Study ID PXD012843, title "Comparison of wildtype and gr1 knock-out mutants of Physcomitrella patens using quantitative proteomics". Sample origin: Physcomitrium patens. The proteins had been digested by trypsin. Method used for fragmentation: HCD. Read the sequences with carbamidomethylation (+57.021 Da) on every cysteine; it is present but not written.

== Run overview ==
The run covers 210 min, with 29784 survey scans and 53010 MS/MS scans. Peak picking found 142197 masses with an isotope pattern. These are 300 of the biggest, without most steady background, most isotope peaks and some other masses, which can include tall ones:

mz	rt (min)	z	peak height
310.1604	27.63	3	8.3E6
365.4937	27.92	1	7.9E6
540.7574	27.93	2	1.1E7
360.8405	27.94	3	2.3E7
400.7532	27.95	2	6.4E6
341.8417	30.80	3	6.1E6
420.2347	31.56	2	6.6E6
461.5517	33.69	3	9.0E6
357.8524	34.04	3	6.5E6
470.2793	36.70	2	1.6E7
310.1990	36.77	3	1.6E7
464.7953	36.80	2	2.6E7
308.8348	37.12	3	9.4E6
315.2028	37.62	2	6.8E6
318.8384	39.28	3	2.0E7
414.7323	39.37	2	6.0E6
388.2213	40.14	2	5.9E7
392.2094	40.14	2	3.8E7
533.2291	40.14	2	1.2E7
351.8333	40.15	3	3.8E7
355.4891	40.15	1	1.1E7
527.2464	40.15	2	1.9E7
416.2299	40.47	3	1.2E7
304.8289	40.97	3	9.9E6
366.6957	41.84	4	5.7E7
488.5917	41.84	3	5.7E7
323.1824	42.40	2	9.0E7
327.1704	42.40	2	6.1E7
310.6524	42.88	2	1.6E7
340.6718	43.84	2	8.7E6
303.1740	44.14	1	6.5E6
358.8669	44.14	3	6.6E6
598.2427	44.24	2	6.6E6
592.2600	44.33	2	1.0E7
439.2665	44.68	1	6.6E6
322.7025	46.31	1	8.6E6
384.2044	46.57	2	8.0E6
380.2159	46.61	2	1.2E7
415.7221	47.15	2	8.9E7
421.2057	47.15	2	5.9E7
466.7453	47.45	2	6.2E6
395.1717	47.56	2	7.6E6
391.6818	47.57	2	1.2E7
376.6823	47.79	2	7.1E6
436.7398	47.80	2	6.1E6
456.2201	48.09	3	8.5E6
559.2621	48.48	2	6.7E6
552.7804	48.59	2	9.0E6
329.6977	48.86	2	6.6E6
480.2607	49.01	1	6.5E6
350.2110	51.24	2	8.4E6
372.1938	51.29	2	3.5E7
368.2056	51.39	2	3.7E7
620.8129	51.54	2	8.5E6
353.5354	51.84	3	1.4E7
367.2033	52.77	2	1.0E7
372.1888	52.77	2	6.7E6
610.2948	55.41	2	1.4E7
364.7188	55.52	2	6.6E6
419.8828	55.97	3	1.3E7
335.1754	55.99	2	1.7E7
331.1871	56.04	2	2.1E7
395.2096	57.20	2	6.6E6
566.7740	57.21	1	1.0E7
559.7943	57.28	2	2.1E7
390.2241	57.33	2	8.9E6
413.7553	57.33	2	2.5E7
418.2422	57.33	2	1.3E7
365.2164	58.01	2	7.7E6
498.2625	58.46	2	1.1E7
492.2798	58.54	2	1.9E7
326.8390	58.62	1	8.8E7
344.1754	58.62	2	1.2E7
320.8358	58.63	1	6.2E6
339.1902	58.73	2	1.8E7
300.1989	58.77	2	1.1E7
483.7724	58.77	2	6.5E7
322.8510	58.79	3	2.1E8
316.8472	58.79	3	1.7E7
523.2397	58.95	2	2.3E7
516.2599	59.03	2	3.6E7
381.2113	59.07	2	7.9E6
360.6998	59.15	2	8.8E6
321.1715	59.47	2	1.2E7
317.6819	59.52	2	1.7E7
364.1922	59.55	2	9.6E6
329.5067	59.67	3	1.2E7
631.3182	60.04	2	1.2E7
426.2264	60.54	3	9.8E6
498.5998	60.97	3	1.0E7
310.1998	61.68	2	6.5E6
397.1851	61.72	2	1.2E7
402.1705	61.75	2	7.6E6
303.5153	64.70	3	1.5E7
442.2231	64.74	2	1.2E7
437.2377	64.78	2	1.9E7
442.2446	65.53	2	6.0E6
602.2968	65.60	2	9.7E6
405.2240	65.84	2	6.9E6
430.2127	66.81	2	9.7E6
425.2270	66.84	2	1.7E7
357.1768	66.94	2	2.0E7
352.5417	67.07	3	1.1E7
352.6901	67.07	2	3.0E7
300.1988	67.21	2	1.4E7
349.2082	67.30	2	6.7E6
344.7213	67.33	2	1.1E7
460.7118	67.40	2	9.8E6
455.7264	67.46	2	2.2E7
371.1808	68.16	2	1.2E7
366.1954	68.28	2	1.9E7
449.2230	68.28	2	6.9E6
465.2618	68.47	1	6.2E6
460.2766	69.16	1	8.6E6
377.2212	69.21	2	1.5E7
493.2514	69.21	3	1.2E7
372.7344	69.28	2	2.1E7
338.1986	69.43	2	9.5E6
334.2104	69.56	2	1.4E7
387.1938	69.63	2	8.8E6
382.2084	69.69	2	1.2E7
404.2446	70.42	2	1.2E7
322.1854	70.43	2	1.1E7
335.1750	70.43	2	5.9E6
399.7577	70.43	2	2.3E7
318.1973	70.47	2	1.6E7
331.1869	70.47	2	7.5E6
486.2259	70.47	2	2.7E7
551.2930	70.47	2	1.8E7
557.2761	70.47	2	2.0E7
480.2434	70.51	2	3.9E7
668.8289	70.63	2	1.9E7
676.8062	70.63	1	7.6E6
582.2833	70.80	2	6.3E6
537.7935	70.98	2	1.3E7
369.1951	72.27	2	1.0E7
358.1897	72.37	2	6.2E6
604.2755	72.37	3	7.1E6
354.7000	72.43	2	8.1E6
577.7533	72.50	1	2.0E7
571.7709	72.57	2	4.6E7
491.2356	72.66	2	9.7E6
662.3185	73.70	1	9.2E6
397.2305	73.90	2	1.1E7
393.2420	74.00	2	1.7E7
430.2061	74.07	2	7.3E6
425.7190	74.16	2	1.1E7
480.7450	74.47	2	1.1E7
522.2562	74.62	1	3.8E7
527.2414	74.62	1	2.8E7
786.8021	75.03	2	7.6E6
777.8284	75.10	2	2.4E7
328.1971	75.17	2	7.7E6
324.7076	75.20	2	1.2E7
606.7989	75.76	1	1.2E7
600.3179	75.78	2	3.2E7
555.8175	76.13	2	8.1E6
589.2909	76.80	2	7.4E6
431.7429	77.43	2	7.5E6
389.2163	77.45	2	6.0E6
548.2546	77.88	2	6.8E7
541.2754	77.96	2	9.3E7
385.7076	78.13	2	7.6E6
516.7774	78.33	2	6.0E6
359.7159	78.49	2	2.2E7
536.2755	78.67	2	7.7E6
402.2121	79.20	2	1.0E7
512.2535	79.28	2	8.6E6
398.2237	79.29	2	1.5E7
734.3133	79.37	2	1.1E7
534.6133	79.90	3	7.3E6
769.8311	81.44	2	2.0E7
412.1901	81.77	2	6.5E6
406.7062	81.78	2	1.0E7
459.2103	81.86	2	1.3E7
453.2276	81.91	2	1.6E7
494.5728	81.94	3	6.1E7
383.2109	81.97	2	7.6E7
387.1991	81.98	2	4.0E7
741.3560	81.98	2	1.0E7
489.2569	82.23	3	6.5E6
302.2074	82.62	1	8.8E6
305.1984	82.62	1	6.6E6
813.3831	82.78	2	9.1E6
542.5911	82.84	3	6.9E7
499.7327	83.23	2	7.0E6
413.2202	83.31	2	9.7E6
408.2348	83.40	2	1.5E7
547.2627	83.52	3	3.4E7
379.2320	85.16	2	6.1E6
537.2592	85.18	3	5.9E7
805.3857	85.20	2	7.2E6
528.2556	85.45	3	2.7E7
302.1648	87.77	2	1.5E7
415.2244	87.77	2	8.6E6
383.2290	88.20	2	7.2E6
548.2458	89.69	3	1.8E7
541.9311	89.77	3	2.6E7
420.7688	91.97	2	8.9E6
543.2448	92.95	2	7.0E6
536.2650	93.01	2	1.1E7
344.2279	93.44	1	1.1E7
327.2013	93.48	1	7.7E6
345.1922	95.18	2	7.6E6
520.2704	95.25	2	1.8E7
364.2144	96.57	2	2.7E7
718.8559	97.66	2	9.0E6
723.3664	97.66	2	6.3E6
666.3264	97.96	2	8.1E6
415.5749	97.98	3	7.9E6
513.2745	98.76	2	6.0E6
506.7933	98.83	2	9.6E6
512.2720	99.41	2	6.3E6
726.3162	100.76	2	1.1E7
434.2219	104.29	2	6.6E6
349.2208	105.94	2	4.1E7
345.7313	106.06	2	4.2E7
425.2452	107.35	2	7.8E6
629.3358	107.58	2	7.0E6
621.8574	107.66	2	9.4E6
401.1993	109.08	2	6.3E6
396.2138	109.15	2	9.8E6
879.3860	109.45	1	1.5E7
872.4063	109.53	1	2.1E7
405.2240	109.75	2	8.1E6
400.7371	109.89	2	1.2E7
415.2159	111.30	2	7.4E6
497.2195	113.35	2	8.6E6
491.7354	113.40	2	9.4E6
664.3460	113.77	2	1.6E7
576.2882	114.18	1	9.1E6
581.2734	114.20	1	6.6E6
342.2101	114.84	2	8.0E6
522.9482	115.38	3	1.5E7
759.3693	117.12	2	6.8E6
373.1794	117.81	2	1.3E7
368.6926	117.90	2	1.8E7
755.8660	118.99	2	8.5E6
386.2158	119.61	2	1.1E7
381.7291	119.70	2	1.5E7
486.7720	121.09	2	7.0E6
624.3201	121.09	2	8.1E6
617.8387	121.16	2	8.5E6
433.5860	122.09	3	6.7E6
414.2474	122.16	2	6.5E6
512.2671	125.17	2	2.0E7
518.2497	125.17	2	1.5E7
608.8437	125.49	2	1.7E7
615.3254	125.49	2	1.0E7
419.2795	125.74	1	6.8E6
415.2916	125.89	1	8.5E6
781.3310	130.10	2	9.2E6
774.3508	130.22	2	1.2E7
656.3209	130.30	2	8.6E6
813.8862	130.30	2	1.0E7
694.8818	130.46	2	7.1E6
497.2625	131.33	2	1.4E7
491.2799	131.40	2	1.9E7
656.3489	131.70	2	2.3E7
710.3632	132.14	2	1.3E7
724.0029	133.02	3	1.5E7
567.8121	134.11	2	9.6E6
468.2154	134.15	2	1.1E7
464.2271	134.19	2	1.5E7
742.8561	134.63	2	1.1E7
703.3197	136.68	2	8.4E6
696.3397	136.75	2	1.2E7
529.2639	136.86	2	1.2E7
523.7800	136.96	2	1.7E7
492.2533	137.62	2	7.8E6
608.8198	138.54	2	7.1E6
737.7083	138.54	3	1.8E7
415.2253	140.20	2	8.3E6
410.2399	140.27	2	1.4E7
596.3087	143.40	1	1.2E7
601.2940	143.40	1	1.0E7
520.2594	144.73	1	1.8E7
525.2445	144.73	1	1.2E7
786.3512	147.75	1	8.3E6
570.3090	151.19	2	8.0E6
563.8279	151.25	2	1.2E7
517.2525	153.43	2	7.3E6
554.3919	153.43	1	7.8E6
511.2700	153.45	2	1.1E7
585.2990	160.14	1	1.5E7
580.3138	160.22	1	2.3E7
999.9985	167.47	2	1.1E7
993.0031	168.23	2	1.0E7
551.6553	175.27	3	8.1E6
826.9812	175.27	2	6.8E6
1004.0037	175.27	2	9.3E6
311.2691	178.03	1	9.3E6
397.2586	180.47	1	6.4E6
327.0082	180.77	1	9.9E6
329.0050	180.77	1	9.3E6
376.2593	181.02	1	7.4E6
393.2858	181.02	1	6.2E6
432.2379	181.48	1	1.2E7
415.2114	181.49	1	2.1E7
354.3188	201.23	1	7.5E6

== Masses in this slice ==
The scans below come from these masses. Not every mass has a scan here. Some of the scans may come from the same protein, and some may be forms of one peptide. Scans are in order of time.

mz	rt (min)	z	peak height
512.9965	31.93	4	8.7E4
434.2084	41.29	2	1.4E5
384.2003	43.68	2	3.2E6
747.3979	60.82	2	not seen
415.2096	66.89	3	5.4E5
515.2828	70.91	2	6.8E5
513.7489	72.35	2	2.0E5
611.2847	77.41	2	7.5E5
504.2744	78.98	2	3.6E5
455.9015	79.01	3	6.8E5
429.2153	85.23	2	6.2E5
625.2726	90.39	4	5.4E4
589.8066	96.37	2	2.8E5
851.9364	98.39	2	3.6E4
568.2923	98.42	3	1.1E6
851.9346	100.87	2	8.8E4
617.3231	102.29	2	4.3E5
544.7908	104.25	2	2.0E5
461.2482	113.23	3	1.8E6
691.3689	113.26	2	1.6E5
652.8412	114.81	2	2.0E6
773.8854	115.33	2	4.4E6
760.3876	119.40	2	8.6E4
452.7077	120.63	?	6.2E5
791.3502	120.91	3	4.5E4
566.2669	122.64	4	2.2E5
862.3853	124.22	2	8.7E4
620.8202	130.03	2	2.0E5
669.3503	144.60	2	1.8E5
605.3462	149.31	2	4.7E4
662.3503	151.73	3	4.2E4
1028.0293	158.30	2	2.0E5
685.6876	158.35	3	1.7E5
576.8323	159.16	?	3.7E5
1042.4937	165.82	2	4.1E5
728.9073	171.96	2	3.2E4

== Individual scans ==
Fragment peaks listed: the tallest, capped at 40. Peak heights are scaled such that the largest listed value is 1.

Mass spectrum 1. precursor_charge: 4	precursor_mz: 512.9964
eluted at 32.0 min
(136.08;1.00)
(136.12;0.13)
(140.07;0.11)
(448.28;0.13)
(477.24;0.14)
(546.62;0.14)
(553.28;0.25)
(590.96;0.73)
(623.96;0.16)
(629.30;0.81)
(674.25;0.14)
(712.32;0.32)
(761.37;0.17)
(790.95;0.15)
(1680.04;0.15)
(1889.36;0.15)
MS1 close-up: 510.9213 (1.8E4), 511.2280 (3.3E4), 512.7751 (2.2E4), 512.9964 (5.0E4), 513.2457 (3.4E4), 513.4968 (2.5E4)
Shortlist: no peptide assigned

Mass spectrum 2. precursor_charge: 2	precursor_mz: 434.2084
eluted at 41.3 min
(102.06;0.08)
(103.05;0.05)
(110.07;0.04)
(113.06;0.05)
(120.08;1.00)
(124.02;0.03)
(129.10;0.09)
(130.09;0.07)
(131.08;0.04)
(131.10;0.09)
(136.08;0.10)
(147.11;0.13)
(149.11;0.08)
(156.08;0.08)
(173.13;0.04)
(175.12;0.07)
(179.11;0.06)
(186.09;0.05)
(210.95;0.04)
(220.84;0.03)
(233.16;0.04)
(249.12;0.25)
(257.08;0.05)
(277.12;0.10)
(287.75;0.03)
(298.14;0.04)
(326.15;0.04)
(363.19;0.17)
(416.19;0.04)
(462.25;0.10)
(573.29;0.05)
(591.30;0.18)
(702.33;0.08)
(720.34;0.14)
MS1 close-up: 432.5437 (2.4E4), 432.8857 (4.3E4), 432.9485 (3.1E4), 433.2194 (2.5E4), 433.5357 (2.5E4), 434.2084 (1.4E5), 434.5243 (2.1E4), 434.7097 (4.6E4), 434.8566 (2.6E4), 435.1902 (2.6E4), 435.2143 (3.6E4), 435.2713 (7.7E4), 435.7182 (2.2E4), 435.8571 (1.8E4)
Shortlist:
  FEEVSEK | 98%
Peak annotations:
120.08  immonium F
249.12  a(2)
591.30  y(5)
363.19  y(3)
720.34  y(6)
147.11  y(1)
277.12  b(2)
462.25  y(4)
129.10  y(1)-H2O
102.06  immonium E
702.33  y(6)-H2O
130.09  y(1)-NH3
573.29  y(5)-H2O

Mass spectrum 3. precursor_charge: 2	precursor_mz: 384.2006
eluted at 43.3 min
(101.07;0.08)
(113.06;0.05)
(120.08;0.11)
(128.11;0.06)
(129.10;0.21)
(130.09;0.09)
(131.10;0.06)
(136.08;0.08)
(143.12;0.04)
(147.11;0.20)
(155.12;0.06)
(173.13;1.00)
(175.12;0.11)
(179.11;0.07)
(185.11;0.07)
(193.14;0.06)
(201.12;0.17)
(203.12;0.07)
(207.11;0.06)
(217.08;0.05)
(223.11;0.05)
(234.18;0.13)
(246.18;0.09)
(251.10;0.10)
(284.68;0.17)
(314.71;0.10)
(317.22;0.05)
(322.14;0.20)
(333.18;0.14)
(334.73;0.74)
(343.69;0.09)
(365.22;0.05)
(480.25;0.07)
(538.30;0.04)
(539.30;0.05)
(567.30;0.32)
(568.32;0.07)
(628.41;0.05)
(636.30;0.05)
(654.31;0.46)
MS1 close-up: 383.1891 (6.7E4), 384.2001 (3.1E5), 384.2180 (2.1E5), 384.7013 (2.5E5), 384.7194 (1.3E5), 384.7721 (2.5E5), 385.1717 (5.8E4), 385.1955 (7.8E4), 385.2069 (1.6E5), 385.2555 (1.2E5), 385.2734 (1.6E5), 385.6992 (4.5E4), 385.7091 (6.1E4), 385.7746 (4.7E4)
Shortlist:
  LSSFGEK | 85%
Peak annotations:
173.13  a(2)
654.31  y(6)
129.10  y(1)-H2O
322.14  internal SSF
147.11  y(1)
201.12  b(2)
333.18  y(3)
120.08  immonium F
130.09  y(1)-NH3
480.25  y(4)
636.30  y(6)-H2O

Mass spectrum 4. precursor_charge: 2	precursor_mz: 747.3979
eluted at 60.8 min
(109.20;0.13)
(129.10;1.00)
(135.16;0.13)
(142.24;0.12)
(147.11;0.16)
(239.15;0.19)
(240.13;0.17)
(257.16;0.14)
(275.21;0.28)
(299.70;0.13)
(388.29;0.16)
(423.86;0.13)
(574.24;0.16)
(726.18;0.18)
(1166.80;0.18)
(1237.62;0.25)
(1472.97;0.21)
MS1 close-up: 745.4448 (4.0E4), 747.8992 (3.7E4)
Shortlist:
  KQEFDTVEEIKK | 90%
Peak annotations:
129.10  y(1)-H2O
275.21  y(2)
1237.62  y(10)
239.15  b(2)-H2O
240.13  b(2)-NH3
388.29  y(3)
147.11  y(1)
257.16  b(2)

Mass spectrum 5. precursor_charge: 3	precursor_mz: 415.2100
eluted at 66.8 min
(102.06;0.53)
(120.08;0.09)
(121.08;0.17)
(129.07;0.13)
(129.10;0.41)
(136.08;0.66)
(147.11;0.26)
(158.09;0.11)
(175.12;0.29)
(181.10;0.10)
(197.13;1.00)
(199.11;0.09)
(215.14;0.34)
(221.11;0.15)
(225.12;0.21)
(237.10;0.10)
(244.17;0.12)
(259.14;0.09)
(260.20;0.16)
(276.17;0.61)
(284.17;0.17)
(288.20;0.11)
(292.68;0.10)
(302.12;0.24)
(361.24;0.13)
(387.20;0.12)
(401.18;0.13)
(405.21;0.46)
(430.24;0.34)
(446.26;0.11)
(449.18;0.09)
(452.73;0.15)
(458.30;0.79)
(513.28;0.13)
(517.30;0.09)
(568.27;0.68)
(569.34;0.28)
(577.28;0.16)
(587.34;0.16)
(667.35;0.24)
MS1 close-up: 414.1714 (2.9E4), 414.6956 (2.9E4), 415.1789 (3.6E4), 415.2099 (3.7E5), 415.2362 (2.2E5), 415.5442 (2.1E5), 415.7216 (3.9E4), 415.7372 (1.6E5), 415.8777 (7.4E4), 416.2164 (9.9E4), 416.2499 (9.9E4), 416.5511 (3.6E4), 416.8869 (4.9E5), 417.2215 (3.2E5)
Shortlist:
  KFPGM(ox)VYETR | 99%
Peak annotations:
568.27  y(4)
136.08  immonium Y
276.17  b(2)
102.06  immonium E
405.21  y(3)
430.24  b(4)
175.12  y(1)
667.35  y(5)
302.12  internal PGM(ox)
577.28  b(5)
513.28  b(5)-CH4SO
401.18  internal PGM(ox)V
387.20  y(3)-H2O
158.09  y(1)-NH3
259.14  b(2)-NH3
120.08  immonium F
449.18  internal FPGM(ox)

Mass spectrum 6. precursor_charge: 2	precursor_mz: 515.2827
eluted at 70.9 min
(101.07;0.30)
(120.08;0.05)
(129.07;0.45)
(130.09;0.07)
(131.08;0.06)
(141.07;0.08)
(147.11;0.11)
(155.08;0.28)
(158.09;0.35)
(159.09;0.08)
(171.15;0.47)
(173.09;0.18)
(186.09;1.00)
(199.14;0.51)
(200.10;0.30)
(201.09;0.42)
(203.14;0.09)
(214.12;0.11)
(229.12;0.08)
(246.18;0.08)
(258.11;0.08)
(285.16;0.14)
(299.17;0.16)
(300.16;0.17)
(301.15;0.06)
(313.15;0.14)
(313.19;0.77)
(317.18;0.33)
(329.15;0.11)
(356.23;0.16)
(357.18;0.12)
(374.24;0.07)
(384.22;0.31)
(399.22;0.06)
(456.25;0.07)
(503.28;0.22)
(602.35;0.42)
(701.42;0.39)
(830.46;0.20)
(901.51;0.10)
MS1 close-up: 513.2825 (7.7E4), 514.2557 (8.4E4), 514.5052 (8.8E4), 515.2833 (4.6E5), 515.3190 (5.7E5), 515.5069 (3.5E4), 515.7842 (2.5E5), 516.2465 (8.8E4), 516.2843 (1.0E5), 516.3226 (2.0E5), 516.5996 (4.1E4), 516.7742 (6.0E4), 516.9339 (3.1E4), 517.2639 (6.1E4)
Shortlist:
  GAAEVVEQVK | 99%
Peak annotations:
129.07  b(2)
602.35  y(5)
701.42  y(6)
200.10  b(3)
101.07  a(2)
503.28  y(4)
830.46  y(7)
300.16  internal AEV
356.23  y(3)-H2O
357.18  internal VEQ
329.15  b(4)
147.11  y(1)
901.51  y(8)
246.18  y(2)
130.09  y(1)-NH3
456.25  internal VVEQ
374.24  y(3)
399.22  internal AEVV
301.15  a(4)

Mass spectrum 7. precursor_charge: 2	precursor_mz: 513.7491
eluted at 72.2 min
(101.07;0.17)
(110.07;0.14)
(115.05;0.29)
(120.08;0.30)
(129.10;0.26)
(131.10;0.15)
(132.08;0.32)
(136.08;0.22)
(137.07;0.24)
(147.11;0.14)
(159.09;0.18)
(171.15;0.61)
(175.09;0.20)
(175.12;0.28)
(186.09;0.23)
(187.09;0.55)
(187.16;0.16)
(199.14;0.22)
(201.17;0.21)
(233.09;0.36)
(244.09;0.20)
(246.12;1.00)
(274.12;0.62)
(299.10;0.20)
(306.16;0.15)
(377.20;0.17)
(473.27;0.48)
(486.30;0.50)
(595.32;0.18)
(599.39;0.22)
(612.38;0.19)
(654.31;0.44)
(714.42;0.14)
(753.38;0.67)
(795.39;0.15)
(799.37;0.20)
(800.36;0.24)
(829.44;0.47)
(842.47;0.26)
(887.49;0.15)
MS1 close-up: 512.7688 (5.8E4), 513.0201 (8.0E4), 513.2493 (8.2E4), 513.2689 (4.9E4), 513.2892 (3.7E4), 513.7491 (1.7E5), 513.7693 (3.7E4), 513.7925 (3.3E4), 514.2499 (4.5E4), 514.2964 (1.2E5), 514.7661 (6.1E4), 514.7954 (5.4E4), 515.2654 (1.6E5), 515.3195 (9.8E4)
Shortlist:
  SWVYNTEK | 99%
Peak annotations:
246.12  y(4)++
753.38  y(6)
274.12  b(2)
654.31  y(5)
129.10  y(1)-H2O
136.08  immonium Y
159.09  immonium W
377.20  y(3)
147.11  y(1)

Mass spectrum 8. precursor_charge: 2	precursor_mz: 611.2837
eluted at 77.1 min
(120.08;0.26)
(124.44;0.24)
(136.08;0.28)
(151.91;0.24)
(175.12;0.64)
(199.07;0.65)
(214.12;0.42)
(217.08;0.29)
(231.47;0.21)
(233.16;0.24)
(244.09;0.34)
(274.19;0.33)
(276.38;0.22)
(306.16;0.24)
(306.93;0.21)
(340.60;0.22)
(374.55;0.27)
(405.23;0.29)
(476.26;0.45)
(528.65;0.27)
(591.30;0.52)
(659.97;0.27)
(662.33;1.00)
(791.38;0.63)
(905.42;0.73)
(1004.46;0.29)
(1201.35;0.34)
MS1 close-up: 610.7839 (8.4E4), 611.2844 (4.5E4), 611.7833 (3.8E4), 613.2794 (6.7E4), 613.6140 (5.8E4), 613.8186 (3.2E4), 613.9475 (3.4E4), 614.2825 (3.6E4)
Shortlist:
  ESVNEADAVMR as its M+1 isotope | 99%
Peak annotations:
662.33  y(6)
905.42  y(8)
199.07  b(2)-H2O
175.12  y(1)
791.38  y(7)
591.30  y(5)
476.26  y(4)
214.12  internal VN
244.09  internal NE
217.08  b(2)
405.23  y(3)
306.16  y(2)

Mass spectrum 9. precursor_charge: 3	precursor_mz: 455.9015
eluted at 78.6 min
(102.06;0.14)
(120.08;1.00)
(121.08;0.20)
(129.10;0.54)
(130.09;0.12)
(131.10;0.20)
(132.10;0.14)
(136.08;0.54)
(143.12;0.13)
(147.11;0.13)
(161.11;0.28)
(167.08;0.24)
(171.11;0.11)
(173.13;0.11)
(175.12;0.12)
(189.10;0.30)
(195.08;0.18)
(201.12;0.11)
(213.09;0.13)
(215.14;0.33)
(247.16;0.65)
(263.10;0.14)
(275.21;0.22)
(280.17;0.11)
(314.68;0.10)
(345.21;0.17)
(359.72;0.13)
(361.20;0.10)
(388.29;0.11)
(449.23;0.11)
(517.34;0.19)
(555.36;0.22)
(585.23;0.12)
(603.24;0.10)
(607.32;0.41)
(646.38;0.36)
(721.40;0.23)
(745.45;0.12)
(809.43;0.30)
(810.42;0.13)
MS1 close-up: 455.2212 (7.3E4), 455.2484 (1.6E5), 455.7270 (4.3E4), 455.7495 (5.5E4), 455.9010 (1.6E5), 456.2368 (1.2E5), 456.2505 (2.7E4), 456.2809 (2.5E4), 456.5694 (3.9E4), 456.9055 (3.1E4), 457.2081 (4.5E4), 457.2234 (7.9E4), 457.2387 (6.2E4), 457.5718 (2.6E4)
Compared with scan 4, the neutral mass is about 128.10 Da lighter. Shared peaks include that scan's y(1), y(2) and y(3).
Shortlist:
  QEFDTVEEIKK | 99%
Peak annotations:
120.08  immonium F
129.10  y(1)-H2O
646.38  y(5)
275.21  y(2)
517.34  y(4)
102.06  immonium E
147.11  y(1)
745.45  y(6)
130.09  y(1)-NH3
388.29  y(3)
603.24  b(5)-H2O
314.68  y(5)-H2O++

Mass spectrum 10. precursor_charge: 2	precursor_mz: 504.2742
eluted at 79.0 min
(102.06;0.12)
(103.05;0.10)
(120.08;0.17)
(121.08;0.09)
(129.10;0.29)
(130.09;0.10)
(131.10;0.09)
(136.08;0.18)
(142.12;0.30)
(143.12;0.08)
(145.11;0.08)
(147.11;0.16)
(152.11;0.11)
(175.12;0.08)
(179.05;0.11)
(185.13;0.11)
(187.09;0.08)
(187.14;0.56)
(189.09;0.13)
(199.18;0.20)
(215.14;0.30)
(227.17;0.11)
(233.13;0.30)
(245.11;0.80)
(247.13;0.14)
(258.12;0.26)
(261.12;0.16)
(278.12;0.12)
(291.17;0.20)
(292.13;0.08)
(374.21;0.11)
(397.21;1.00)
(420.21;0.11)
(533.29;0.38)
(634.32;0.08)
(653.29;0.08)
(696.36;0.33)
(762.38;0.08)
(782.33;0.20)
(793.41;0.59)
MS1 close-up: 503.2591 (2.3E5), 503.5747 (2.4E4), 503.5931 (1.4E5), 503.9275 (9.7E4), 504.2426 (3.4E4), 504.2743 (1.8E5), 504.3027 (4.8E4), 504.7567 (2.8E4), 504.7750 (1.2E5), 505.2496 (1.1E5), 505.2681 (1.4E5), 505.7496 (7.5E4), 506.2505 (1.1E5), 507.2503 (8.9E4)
Shortlist:
  LTPYLESGK | 99%
Peak annotations:
397.21  y(7)++
793.41  y(7)
187.14  a(2)
533.29  y(5)
696.36  y(6)
215.14  b(2)
233.13  internal PY-CO
129.10  y(1)-H2O
291.17  y(3)
136.08  immonium Y
261.12  internal PY
147.11  y(1)
102.06  immonium E
374.21  internal PYL
420.21  y(4)
130.09  y(1)-NH3

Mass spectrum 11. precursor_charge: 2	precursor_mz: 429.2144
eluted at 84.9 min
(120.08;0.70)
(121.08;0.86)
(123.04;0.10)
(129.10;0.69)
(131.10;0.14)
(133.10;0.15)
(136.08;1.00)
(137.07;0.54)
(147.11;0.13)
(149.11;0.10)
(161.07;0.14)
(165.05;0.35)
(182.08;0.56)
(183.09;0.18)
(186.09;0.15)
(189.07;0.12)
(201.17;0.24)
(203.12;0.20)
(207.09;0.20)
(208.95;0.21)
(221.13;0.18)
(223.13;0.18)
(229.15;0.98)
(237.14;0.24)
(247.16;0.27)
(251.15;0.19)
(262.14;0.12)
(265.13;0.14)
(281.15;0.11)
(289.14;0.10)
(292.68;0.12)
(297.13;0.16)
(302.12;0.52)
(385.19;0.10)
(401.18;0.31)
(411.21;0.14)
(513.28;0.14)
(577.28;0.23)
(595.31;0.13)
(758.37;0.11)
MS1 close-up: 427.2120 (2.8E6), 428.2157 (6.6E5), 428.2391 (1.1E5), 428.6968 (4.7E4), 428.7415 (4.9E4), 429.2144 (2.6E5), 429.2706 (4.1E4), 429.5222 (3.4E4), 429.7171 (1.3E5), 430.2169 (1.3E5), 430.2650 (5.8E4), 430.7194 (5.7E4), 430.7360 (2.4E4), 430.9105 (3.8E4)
Shortlist:
  KFPGM(ox)VY | 25%
Peak annotations:
136.08  immonium Y
120.08  immonium F
182.08  y(1)
302.12  internal PGM(ox)
401.18  internal PGM(ox)V
577.28  b(5)
513.28  b(5)-CH4SO
281.15  y(2)
289.14  b(5)++

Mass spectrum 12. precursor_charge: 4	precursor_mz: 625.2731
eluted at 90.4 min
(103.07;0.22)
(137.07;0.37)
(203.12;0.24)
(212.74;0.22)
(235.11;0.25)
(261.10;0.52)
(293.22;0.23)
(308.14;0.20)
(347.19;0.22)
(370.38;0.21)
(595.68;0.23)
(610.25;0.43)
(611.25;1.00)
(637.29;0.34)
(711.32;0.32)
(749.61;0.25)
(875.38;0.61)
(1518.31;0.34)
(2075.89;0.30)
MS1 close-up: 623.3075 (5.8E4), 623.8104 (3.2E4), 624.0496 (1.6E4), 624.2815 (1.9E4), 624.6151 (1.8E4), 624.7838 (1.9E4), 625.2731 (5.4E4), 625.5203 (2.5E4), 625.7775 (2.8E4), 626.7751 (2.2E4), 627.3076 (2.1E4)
Shortlist: not identified

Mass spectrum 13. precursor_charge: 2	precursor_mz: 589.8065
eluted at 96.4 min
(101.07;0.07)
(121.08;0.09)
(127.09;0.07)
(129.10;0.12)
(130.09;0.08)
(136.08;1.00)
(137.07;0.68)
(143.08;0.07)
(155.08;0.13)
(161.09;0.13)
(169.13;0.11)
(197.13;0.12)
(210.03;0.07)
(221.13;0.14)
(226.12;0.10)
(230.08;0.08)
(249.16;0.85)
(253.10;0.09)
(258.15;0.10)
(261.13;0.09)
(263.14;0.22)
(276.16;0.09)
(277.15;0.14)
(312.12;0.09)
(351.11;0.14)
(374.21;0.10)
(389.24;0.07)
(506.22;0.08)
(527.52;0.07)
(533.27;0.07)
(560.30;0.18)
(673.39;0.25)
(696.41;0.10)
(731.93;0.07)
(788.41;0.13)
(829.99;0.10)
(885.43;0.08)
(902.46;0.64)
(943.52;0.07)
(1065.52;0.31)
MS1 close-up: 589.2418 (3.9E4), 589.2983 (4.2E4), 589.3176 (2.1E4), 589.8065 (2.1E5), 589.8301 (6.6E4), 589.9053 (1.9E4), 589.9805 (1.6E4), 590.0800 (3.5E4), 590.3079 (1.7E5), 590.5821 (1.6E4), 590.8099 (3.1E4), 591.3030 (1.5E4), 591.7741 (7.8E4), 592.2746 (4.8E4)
Shortlist:
  IYNDLGNIEK | 99%
Peak annotations:
136.08  immonium Y
249.16  a(2)
902.46  y(8)
1065.52  y(9)
673.39  y(6)
560.30  y(5)
277.15  b(2)
788.41  y(7)
129.10  y(1)-H2O
258.15  y(2)-H2O
276.16  y(2)
230.08  internal ND
506.22  b(4)
130.09  y(1)-NH3
389.24  y(3)
533.27  y(9)++

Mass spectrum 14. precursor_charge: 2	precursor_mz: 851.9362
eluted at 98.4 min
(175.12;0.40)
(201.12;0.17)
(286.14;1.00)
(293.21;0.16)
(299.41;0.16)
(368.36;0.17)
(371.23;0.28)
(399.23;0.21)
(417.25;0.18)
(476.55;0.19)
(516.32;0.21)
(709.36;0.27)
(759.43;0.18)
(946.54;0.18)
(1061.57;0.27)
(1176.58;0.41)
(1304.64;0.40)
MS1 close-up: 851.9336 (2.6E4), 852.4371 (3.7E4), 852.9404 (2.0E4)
Shortlist:
  VADIQDDTSEIVGGKR | 99%
Peak annotations:
286.14  b(3)
1176.58  y(11)
1304.64  y(12)
175.12  y(1)
371.23  a(4)
709.36  y(13)++
1061.57  y(10)
516.32  y(5)
399.23  b(4)
417.25  y(4)
946.54  y(9)

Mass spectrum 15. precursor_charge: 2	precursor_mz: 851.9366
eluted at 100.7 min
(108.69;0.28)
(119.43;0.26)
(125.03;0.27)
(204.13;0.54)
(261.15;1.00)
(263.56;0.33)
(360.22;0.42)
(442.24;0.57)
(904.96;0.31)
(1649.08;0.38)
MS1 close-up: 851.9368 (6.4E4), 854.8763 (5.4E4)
Shortlist:
  RVADIQDDTSEIVGGK | 90%
Peak annotations:
261.15  y(3)
442.24  b(4)
204.13  y(2)
360.22  y(4)

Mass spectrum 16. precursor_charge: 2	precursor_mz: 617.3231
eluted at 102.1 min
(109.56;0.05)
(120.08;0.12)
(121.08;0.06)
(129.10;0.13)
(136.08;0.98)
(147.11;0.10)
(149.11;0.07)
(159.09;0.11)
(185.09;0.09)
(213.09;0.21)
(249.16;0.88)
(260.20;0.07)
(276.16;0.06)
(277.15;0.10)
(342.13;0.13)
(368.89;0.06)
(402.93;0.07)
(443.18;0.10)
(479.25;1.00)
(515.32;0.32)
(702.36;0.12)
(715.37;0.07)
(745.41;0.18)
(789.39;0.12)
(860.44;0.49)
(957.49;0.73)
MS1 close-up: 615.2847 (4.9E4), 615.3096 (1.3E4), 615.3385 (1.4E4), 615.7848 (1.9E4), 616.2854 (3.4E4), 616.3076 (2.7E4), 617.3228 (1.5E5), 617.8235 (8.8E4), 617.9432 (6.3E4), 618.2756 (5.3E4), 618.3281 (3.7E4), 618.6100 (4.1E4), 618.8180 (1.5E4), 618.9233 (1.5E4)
Shortlist:
  YLPDETPASLK | 99%
Peak annotations:
479.25  y(9)++
136.08  immonium Y
249.16  a(2)
957.49  y(9)
860.44  y(8)
515.32  y(5)
213.09  internal PD
745.41  y(7)
129.10  y(1)-H2O
342.13  internal PDE
277.15  b(2)
443.18  internal PDET
147.11  y(1)
185.09  internal PD-CO
260.20  y(2)

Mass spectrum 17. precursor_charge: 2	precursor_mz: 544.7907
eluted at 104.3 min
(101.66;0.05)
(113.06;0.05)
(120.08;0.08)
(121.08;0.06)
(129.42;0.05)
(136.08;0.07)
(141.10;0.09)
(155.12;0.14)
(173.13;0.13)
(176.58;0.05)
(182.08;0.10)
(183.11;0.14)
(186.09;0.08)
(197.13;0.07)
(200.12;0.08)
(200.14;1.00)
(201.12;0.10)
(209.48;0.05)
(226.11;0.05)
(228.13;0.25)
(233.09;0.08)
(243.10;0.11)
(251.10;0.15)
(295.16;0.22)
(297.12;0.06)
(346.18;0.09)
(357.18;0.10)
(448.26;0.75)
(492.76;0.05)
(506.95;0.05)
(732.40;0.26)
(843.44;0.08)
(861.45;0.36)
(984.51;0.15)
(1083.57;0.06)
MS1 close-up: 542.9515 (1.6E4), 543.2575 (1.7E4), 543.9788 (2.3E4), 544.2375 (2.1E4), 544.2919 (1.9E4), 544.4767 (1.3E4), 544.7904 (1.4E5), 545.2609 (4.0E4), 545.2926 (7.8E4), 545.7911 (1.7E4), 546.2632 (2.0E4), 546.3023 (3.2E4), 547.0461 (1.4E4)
Shortlist:
  NLEGQVPGFK | 90%
Peak annotations:
200.14  a(2)
448.26  y(4)
861.45  y(8)
732.40  y(7)
228.13  b(2)
357.18  b(3)
843.44  y(8)-H2O
186.09  internal GQ
120.08  immonium F
197.13  internal VP

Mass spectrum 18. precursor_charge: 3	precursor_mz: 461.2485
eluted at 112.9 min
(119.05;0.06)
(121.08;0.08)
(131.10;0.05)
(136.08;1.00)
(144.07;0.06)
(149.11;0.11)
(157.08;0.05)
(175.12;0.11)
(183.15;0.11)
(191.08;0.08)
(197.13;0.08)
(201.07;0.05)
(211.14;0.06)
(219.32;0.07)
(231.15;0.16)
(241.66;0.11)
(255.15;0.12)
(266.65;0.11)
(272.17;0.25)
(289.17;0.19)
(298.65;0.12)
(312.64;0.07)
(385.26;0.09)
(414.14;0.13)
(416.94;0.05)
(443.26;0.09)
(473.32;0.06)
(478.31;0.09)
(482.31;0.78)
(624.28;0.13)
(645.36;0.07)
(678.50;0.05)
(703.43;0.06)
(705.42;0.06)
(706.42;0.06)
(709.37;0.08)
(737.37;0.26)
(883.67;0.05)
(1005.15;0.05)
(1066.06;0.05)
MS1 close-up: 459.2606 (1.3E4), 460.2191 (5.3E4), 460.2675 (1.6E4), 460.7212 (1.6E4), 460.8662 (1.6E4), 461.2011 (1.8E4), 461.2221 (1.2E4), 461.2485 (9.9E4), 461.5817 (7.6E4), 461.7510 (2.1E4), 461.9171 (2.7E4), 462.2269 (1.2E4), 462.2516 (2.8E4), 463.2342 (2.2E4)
Shortlist:
  M(ox)EHPLLYPLPR | 98%
Peak annotations:
136.08  immonium Y
482.31  y(4)
737.37  b(6)
272.17  y(2)
414.14  b(3)
624.28  b(5)
255.15  y(2)-NH3
241.66  y(4)++
183.15  internal PL-CO
175.12  y(1)
385.26  y(3)
709.37  a(6)
645.36  y(5)
312.64  b(5)++
211.14  internal PL

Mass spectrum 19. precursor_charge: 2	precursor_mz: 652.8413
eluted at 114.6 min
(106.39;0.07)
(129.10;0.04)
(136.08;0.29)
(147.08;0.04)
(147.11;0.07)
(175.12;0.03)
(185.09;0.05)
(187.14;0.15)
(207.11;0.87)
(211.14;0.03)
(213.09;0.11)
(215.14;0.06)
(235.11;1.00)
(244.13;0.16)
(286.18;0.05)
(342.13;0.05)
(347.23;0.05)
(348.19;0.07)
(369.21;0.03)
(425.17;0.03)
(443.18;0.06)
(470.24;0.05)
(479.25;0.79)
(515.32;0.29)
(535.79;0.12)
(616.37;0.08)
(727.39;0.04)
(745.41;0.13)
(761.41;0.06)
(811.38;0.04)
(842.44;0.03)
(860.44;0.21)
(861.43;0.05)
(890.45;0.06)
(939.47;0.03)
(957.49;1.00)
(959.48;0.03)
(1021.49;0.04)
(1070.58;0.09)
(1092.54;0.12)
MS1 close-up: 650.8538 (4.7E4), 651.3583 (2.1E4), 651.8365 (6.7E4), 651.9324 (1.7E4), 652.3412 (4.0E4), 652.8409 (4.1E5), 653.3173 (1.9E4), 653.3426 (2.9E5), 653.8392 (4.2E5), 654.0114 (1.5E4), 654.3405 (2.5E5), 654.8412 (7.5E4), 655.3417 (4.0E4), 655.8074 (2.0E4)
Relative to scan 16, this peptide measures about 71.04 Da heavier. The peaks in common include that scan's y(1), y(5), y(7), y(8), y(9) and y(9)++. Moved by the same mass: scan 16's b(2) to 348.19 (b(3) here).
Shortlist:
  AYLPDETPASLK | 99%
Peak annotations:
957.49  y(9)
235.11  b(2)
207.11  a(2)
479.25  y(9)++
136.08  immonium Y
515.32  y(5)
860.44  y(8)
745.41  y(7)
535.79  y(10)++
213.09  internal PD
1070.58  y(10)
616.37  y(6)
348.19  b(3)
147.11  y(1)
443.18  internal PDET
347.23  y(3)
185.09  internal PD-CO
470.24  y(9)-H2O++
342.13  internal PDE
129.10  y(1)-H2O
727.39  y(7)-H2O
939.47  y(9)-H2O
369.21  internal PASL
211.14  internal LP

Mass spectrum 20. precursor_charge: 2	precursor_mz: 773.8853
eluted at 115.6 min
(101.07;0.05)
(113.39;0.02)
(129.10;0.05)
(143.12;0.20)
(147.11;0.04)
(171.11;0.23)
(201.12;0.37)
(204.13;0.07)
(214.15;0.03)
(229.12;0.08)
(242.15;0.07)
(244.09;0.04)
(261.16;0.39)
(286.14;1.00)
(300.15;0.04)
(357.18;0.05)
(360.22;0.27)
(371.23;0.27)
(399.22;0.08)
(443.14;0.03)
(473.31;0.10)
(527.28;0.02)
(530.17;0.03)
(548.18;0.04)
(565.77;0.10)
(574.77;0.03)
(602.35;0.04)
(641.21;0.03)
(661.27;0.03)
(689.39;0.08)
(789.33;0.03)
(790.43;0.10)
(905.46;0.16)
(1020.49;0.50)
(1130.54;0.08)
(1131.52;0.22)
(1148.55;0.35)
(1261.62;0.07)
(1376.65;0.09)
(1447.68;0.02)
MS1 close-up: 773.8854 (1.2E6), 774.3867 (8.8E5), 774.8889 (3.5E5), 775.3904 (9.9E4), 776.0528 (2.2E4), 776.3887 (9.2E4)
Against scan 14, this peptide measures about 156.10 Da lighter. Recurring here: that scan's b(3) and b(4). Moved by the same mass: that scan's y(4) to 261.16 (y(3) here), y(5) to 360.22 (y(4) here), y(9) to 790.43 (y(8) here), y(10) to 905.46 (y(9) here), y(11) to 1020.49 (y(10) here).
Shortlist:
  VADIQDDTSEIVGGK | 99%
Peak annotations:
286.14  b(3)
1020.49  y(10)
261.16  y(3)
201.12  internal DI-CO
1148.55  y(11)
371.23  a(4)
360.22  y(4)
171.11  b(2)
1131.52  y(11)-NH3
143.12  a(2)
905.46  y(9)
790.43  y(8)
565.77  y(11)-H2O++
473.31  y(5)
1376.65  y(13)
399.22  b(4)
229.12  internal DI
689.39  y(7)
1130.54  y(11)-H2O
242.15  internal IQ
204.13  y(2)
1261.62  y(12)
101.07  immonium Q
357.18  internal DIQ
129.10  y(1)-H2O
602.35  y(6)
300.15  internal ADI
147.11  y(1)
244.09  internal QD
574.77  y(11)++
214.15  internal IQ-CO
1447.68  y(14)
527.28  b(5)

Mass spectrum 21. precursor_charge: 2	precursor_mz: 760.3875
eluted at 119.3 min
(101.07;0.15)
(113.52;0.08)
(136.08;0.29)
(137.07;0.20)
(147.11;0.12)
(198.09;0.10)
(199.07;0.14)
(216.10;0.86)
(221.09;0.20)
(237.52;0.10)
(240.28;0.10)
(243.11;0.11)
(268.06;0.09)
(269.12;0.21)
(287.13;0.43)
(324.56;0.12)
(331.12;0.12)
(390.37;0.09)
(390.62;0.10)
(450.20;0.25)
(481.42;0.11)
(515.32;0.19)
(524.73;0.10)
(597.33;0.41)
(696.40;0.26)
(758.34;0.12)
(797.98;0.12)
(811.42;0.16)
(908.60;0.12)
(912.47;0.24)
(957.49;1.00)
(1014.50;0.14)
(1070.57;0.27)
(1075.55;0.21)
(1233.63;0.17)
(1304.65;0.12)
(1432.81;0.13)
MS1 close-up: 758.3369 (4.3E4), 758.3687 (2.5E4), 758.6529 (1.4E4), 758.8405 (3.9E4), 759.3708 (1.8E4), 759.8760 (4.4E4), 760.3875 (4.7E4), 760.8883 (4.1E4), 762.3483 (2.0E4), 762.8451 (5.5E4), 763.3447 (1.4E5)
Against scan 19, the neutral mass is about 215.09 Da heavier. The peaks in common include scan 19's y(1), y(5), y(9) and y(10). Shifted by that mass: that scan's b(2) to 450.20 (b(4) here).
Shortlist:
  NTAYLPDETPASLK | 90%
Peak annotations:
957.49  y(9)
216.10  b(2)
287.13  b(3)
136.08  immonium Y
1070.57  y(10)
450.20  b(4)
269.12  b(3)-H2O
515.32  y(5)
1233.63  y(11)
199.07  b(2)-NH3
147.11  y(1)
758.34  b(7)-NH3
198.09  b(2)-H2O

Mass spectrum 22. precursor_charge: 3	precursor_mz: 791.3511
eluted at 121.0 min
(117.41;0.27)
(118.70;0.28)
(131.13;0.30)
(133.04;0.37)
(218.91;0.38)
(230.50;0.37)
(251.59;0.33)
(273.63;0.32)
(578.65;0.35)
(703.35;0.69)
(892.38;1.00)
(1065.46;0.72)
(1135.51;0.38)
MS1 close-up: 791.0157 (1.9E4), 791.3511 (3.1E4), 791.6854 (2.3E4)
Shortlist:
  RDDYEVNLEATCDSPGCTLR as its M+1 isotope | 60%
Peak annotations:
892.38  b(7)
1065.46  y(9)
703.35  y(6)
133.04  immonium C(cam)

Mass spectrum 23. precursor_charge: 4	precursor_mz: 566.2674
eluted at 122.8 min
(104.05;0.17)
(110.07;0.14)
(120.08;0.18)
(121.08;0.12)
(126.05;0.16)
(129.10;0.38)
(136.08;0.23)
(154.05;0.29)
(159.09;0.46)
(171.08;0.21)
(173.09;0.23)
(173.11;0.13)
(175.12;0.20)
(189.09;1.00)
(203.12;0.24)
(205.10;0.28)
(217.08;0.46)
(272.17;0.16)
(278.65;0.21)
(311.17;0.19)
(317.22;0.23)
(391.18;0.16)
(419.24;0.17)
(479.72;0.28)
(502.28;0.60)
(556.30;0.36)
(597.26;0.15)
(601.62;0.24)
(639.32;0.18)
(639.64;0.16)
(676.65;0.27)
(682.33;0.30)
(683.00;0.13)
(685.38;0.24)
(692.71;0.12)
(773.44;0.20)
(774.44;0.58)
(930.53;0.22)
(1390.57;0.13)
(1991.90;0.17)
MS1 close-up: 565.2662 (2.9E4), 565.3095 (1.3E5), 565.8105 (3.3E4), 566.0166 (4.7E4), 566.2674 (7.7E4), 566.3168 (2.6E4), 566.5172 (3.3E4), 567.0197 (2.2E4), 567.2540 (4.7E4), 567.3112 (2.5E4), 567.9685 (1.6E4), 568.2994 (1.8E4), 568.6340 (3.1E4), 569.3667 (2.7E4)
Shortlist:
  SEELERPNLGGNDMYHFPR as its M+1 isotope | 90%
Peak annotations:
189.09  a(2)
217.08  b(2)
556.30  y(4)
682.33  y(17)+++
601.62  y(15)+++
136.08  immonium Y
278.65  y(4)++
175.12  y(1)
120.08  immonium F
639.32  y(16)+++
419.24  y(3)
104.05  immonium M
272.17  y(2)
597.26  y(10)++
110.07  immonium H

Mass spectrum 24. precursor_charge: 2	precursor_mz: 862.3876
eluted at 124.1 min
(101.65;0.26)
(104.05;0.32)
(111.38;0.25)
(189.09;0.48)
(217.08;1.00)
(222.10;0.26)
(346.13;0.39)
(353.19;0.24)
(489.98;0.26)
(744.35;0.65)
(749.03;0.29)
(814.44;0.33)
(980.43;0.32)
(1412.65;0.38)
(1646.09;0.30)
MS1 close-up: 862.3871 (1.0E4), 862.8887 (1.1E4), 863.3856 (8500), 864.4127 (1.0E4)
Shortlist:
  SEELERPNLGGNDMY | 60%
Peak annotations:
217.08  b(2)
744.35  b(6)
189.09  a(2)
346.13  b(3)
104.05  immonium M
980.43  y(9)

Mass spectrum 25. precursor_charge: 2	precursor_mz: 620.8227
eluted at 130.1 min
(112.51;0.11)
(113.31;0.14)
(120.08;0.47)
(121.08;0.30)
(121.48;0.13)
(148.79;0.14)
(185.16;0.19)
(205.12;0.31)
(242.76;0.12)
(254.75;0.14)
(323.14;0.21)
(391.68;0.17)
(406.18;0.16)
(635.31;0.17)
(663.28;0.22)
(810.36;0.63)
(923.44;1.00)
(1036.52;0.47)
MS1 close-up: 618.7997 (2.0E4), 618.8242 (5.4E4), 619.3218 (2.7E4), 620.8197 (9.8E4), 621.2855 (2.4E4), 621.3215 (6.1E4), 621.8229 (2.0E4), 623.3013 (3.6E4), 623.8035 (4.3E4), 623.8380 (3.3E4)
Shortlist:
  NAHPNEFLLVS | 99%
Peak annotations:
923.44  b(8)
810.36  b(7)
120.08  immonium F
1036.52  b(9)
205.12  y(2)
663.28  b(6)
323.14  b(3)

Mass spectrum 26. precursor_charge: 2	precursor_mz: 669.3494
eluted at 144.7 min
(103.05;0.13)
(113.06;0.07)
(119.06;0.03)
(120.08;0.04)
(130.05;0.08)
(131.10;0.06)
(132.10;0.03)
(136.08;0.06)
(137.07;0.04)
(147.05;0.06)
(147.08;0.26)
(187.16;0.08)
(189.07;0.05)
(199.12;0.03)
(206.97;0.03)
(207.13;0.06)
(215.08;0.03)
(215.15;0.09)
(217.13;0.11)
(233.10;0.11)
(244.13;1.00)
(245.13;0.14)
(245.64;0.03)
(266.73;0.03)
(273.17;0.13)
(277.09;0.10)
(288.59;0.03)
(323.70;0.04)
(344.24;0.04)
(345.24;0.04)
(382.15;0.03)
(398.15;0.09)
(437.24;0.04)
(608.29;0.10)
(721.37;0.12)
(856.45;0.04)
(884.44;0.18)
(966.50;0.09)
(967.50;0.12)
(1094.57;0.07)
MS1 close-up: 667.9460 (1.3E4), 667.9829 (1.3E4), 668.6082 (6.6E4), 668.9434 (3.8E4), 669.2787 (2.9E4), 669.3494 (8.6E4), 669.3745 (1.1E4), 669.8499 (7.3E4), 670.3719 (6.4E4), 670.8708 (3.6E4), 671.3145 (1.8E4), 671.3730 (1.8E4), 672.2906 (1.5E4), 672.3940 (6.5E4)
Shortlist:
  MEHPLLYPLPQ | 99%
Peak annotations:
244.13  y(2)
147.08  y(1)
884.44  b(7)
721.37  b(6)
608.29  b(5)
398.15  b(3)
130.05  y(1)-NH3
1094.57  b(9)
136.08  immonium Y
437.24  y(4)-NH3

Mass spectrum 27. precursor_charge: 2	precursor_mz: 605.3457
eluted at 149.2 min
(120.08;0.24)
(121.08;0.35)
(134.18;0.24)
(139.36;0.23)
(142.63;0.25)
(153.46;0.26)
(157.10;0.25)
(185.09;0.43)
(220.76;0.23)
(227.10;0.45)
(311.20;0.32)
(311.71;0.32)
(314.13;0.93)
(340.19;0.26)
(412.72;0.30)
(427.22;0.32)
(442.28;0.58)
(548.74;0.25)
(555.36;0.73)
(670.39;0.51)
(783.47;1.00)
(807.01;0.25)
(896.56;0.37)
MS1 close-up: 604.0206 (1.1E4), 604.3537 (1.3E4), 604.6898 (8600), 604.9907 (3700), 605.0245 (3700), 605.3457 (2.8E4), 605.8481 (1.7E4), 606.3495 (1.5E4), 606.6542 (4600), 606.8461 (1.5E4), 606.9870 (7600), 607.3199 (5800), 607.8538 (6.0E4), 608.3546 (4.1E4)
Shortlist:
  SPEIIDLPLGR | 99%
Peak annotations:
783.47  y(7)
314.13  b(3)
555.36  y(5)
442.28  y(4)
670.39  y(6)
227.10  internal PE
185.09  b(2)
896.56  y(8)
427.22  b(4)
340.19  internal PEI
157.10  a(2)

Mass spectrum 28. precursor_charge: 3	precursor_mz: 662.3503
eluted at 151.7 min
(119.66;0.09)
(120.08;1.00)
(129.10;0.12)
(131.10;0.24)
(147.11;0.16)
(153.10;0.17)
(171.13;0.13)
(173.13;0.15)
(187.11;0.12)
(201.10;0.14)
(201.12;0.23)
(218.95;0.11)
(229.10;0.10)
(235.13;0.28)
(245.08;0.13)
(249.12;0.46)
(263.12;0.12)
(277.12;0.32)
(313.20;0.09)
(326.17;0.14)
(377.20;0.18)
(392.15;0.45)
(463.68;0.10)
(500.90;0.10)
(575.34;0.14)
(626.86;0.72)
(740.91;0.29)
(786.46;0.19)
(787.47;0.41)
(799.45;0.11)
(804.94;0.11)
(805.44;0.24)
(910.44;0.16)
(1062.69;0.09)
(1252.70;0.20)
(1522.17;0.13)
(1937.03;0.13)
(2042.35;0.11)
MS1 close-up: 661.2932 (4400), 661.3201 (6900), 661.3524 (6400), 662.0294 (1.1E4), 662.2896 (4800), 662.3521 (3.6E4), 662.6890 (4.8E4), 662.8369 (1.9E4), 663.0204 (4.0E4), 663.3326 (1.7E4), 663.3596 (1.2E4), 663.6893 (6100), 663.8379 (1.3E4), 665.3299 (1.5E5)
Shortlist:
  FEDIPMPEVKPDEVLVK | 90%
Peak annotations:
120.08  immonium F
626.86  y(11)++
249.12  a(2)
392.15  b(3)
277.12  b(2)
740.91  y(13)++
1252.70  y(11)
147.11  y(1)
201.10  internal PM-CO
326.17  internal DIP
245.08  internal ED
129.10  y(1)-H2O
799.45  y(7)
229.10  internal PM

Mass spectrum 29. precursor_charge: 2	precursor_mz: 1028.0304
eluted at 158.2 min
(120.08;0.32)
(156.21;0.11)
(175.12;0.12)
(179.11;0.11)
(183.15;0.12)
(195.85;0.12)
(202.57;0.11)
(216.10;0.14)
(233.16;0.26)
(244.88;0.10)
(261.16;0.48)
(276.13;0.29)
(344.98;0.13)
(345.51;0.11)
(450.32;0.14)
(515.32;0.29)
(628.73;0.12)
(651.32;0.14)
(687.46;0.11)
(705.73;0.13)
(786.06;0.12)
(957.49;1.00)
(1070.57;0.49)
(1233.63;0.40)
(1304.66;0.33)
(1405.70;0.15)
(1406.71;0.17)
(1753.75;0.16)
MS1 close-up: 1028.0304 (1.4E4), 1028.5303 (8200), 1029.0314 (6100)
Against scan 21, the neutral mass is about 535.29 Da heavier. Shared peaks include scan 21's y(5), y(9), y(10) and y(11).
Shortlist:
  IFFQNTAYLPDETPASLK | 90%
Peak annotations:
957.49  y(9)
1070.57  y(10)
261.16  b(2)
1233.63  y(11)
1304.66  y(12)
120.08  immonium F
515.32  y(5)
276.13  internal FQ
233.16  a(2)
1406.71  y(13) isotope
1405.70  y(13)
216.10  internal NT

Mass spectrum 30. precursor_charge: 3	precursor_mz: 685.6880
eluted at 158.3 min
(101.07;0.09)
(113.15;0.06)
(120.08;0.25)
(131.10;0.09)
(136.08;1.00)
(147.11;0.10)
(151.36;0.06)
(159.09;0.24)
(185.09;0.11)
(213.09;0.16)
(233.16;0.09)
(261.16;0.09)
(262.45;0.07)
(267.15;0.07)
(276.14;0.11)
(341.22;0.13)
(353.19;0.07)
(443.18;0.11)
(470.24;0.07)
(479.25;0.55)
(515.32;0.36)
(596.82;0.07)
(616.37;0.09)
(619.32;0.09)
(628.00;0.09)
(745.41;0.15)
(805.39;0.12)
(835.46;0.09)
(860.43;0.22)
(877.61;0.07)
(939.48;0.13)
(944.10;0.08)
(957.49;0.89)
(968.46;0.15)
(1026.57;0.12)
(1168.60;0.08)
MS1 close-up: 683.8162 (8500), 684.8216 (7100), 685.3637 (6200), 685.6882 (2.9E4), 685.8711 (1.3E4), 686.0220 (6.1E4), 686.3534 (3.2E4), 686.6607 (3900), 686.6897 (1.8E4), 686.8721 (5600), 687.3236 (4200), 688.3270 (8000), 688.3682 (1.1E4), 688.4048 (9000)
The same neutral mass as scan 29, at another charge and at about the same time. Recurring here: scan 29's b(2), y(5) and y(9).
Shortlist:
  IFFQNTAYLPDETPASLK | 90%
Peak annotations:
136.08  immonium Y
957.49  y(9)
479.25  y(9)++
515.32  y(5)
120.08  immonium F
860.43  y(8)
213.09  internal PD
968.46  b(8)-NH3
745.41  y(7)
939.48  y(9)-H2O
805.39  b(7)-NH3
443.18  internal PDET
185.09  internal PD-CO
147.11  y(1)
261.16  b(2)
101.07  immonium Q
233.16  a(2)
616.37  y(6)
470.24  y(9)-H2O++

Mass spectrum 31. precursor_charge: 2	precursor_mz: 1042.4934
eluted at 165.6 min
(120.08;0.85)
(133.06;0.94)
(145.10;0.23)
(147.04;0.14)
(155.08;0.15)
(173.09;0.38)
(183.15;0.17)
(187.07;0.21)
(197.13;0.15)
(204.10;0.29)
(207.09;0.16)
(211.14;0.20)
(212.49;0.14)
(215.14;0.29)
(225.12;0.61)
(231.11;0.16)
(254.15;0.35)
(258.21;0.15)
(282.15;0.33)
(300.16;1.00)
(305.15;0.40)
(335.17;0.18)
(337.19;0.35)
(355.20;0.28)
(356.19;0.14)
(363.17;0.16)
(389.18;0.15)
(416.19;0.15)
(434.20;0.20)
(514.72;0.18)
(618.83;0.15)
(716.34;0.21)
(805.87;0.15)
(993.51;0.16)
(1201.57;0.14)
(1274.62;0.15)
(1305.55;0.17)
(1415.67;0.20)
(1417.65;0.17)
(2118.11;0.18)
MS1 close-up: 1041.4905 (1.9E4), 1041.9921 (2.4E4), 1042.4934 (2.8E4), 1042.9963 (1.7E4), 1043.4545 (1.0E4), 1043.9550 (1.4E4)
Shortlist: no peptide assigned

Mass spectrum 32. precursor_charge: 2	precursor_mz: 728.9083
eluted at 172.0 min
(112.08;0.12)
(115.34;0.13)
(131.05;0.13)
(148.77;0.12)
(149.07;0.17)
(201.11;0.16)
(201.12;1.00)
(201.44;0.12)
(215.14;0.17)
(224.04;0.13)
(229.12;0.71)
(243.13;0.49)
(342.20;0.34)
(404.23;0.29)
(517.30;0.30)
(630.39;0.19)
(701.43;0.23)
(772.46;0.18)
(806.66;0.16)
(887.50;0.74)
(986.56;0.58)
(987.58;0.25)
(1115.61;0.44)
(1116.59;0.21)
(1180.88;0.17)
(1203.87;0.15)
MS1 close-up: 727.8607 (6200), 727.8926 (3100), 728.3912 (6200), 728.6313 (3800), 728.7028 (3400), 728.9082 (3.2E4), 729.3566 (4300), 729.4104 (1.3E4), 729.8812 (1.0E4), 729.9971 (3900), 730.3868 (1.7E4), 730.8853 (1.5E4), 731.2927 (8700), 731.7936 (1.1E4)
Shortlist:
  DILEVDAALIATGR | 99%
Peak annotations:
201.12  a(2)
887.50  y(9)
229.12  b(2)
986.56  y(10)
243.13  internal LE
1115.61  y(11)
342.20  b(3)
517.30  y(5)
404.23  y(4)
701.43  y(7)
630.39  y(6)
772.46  y(8)
215.14  internal LE-CO

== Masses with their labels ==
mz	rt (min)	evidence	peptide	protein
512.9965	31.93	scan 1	unknown	-
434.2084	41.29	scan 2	FEEVSEK	Enoyl reductase (ER) domain-containing protein (A0A2K1KCY1)
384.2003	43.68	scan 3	LSSFGEK	Lipoxygenase (A4ZFY7)
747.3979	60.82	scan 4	KQEFDTVEEIKK	Lipoxygenase (A4ZFY7)
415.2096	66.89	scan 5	KFPGM(ox)VYETR	Lipoxygenase (A4ZFY7)
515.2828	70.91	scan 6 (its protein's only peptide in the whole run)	GAAEVVEQVK	Uncharacterized protein (A0A2K1KF07) (rests on one peptide)
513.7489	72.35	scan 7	SWVYNTEK	Lipoxygenase (A4ZFY7)
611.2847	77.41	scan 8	ESVNEADAVMR as its M+1 isotope	a variant or close relative of Lipoxygenase (A4ZFY7)
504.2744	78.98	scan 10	LTPYLESGK	Enoyl reductase (ER) domain-containing protein (A0A2K1KCY1)
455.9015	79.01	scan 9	QEFDTVEEIKK	Lipoxygenase (A4ZFY7)
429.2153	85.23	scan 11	KFPGM(ox)VY (only a guess)	Lipoxygenase (A4ZFY7), if the peptide is right
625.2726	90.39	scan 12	unknown	-
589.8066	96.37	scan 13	IYNDLGNIEK	Lipoxygenase (A4ZFY7)
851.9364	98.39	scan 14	VADIQDDTSEIVGGKR	Lipoxygenase (A4ZFY7)
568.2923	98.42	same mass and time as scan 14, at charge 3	VADIQDDTSEIVGGKR	Lipoxygenase (A4ZFY7)
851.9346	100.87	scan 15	RVADIQDDTSEIVGGK	Lipoxygenase (A4ZFY7)
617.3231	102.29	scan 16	YLPDETPASLK	Lipoxygenase (A4ZFY7)
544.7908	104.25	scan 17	NLEGQVPGFK	xth1
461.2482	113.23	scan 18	M(ox)EHPLLYPLPR	Lipoxygenase (A4ZFY7)
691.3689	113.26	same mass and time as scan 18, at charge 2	M(ox)EHPLLYPLPR	Lipoxygenase (A4ZFY7)
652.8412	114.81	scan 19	AYLPDETPASLK	Lipoxygenase (A4ZFY7)
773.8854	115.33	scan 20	VADIQDDTSEIVGGK	Lipoxygenase (A4ZFY7)
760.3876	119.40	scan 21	NTAYLPDETPASLK	Lipoxygenase (A4ZFY7)
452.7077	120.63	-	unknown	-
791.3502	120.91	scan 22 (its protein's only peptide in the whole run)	RDDYEVNLEATCDSPGCTLR as its M+1 isotope (uncertain)	Tocopherol cyclase (A0A2K1K9S0), if the peptide is right (rests on one peptide)
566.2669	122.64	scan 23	SEELERPNLGGNDMYHFPR as its M+1 isotope	Lipoxygenase (A4ZFY7)
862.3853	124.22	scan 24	SEELERPNLGGNDMY (uncertain)	Lipoxygenase (A4ZFY7), if the peptide is right
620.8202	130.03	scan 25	NAHPNEFLLVS	Lipoxygenase (A4ZFY7)
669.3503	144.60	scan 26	MEHPLLYPLPQ	a variant or close relative of Lipoxygenase (A4ZFY7)
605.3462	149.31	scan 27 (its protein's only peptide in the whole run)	SPEIIDLPLGR	COBRA C-terminal domain-containing protein (A0A2K1J2Z2) (rests on one peptide)
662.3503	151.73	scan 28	FEDIPMPEVKPDEVLVK	Enoyl reductase (ER) domain-containing protein (A0A2K1KCY1)
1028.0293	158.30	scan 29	IFFQNTAYLPDETPASLK	Lipoxygenase (A4ZFY7)
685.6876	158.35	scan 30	IFFQNTAYLPDETPASLK	Lipoxygenase (A4ZFY7)
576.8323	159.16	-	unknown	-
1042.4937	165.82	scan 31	unknown	-
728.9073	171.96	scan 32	DILEVDAALIATGR	Dihydrolipoyl dehydrogenase (A0A2K1K5T3)

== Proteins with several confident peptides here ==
- Scans 2, 10 and 28: 3 peptides of Enoyl reductase (ER) domain-containing protein (LOC112285054, A0A2K1KCY1). These scans cover residues 125-141, 314-320 and 370-378 of its 416 residues.
- Scans 3, 4, 5, 7, 8, 9, 13, 14, 15, 16, 18, 19, 20, 21, 23, 25, 26, 29 and 30: 18 peptides of Lipoxygenase (LOC112292817, A4ZFY7) or of its close relatives. Scans 11 and 24 may belong here too.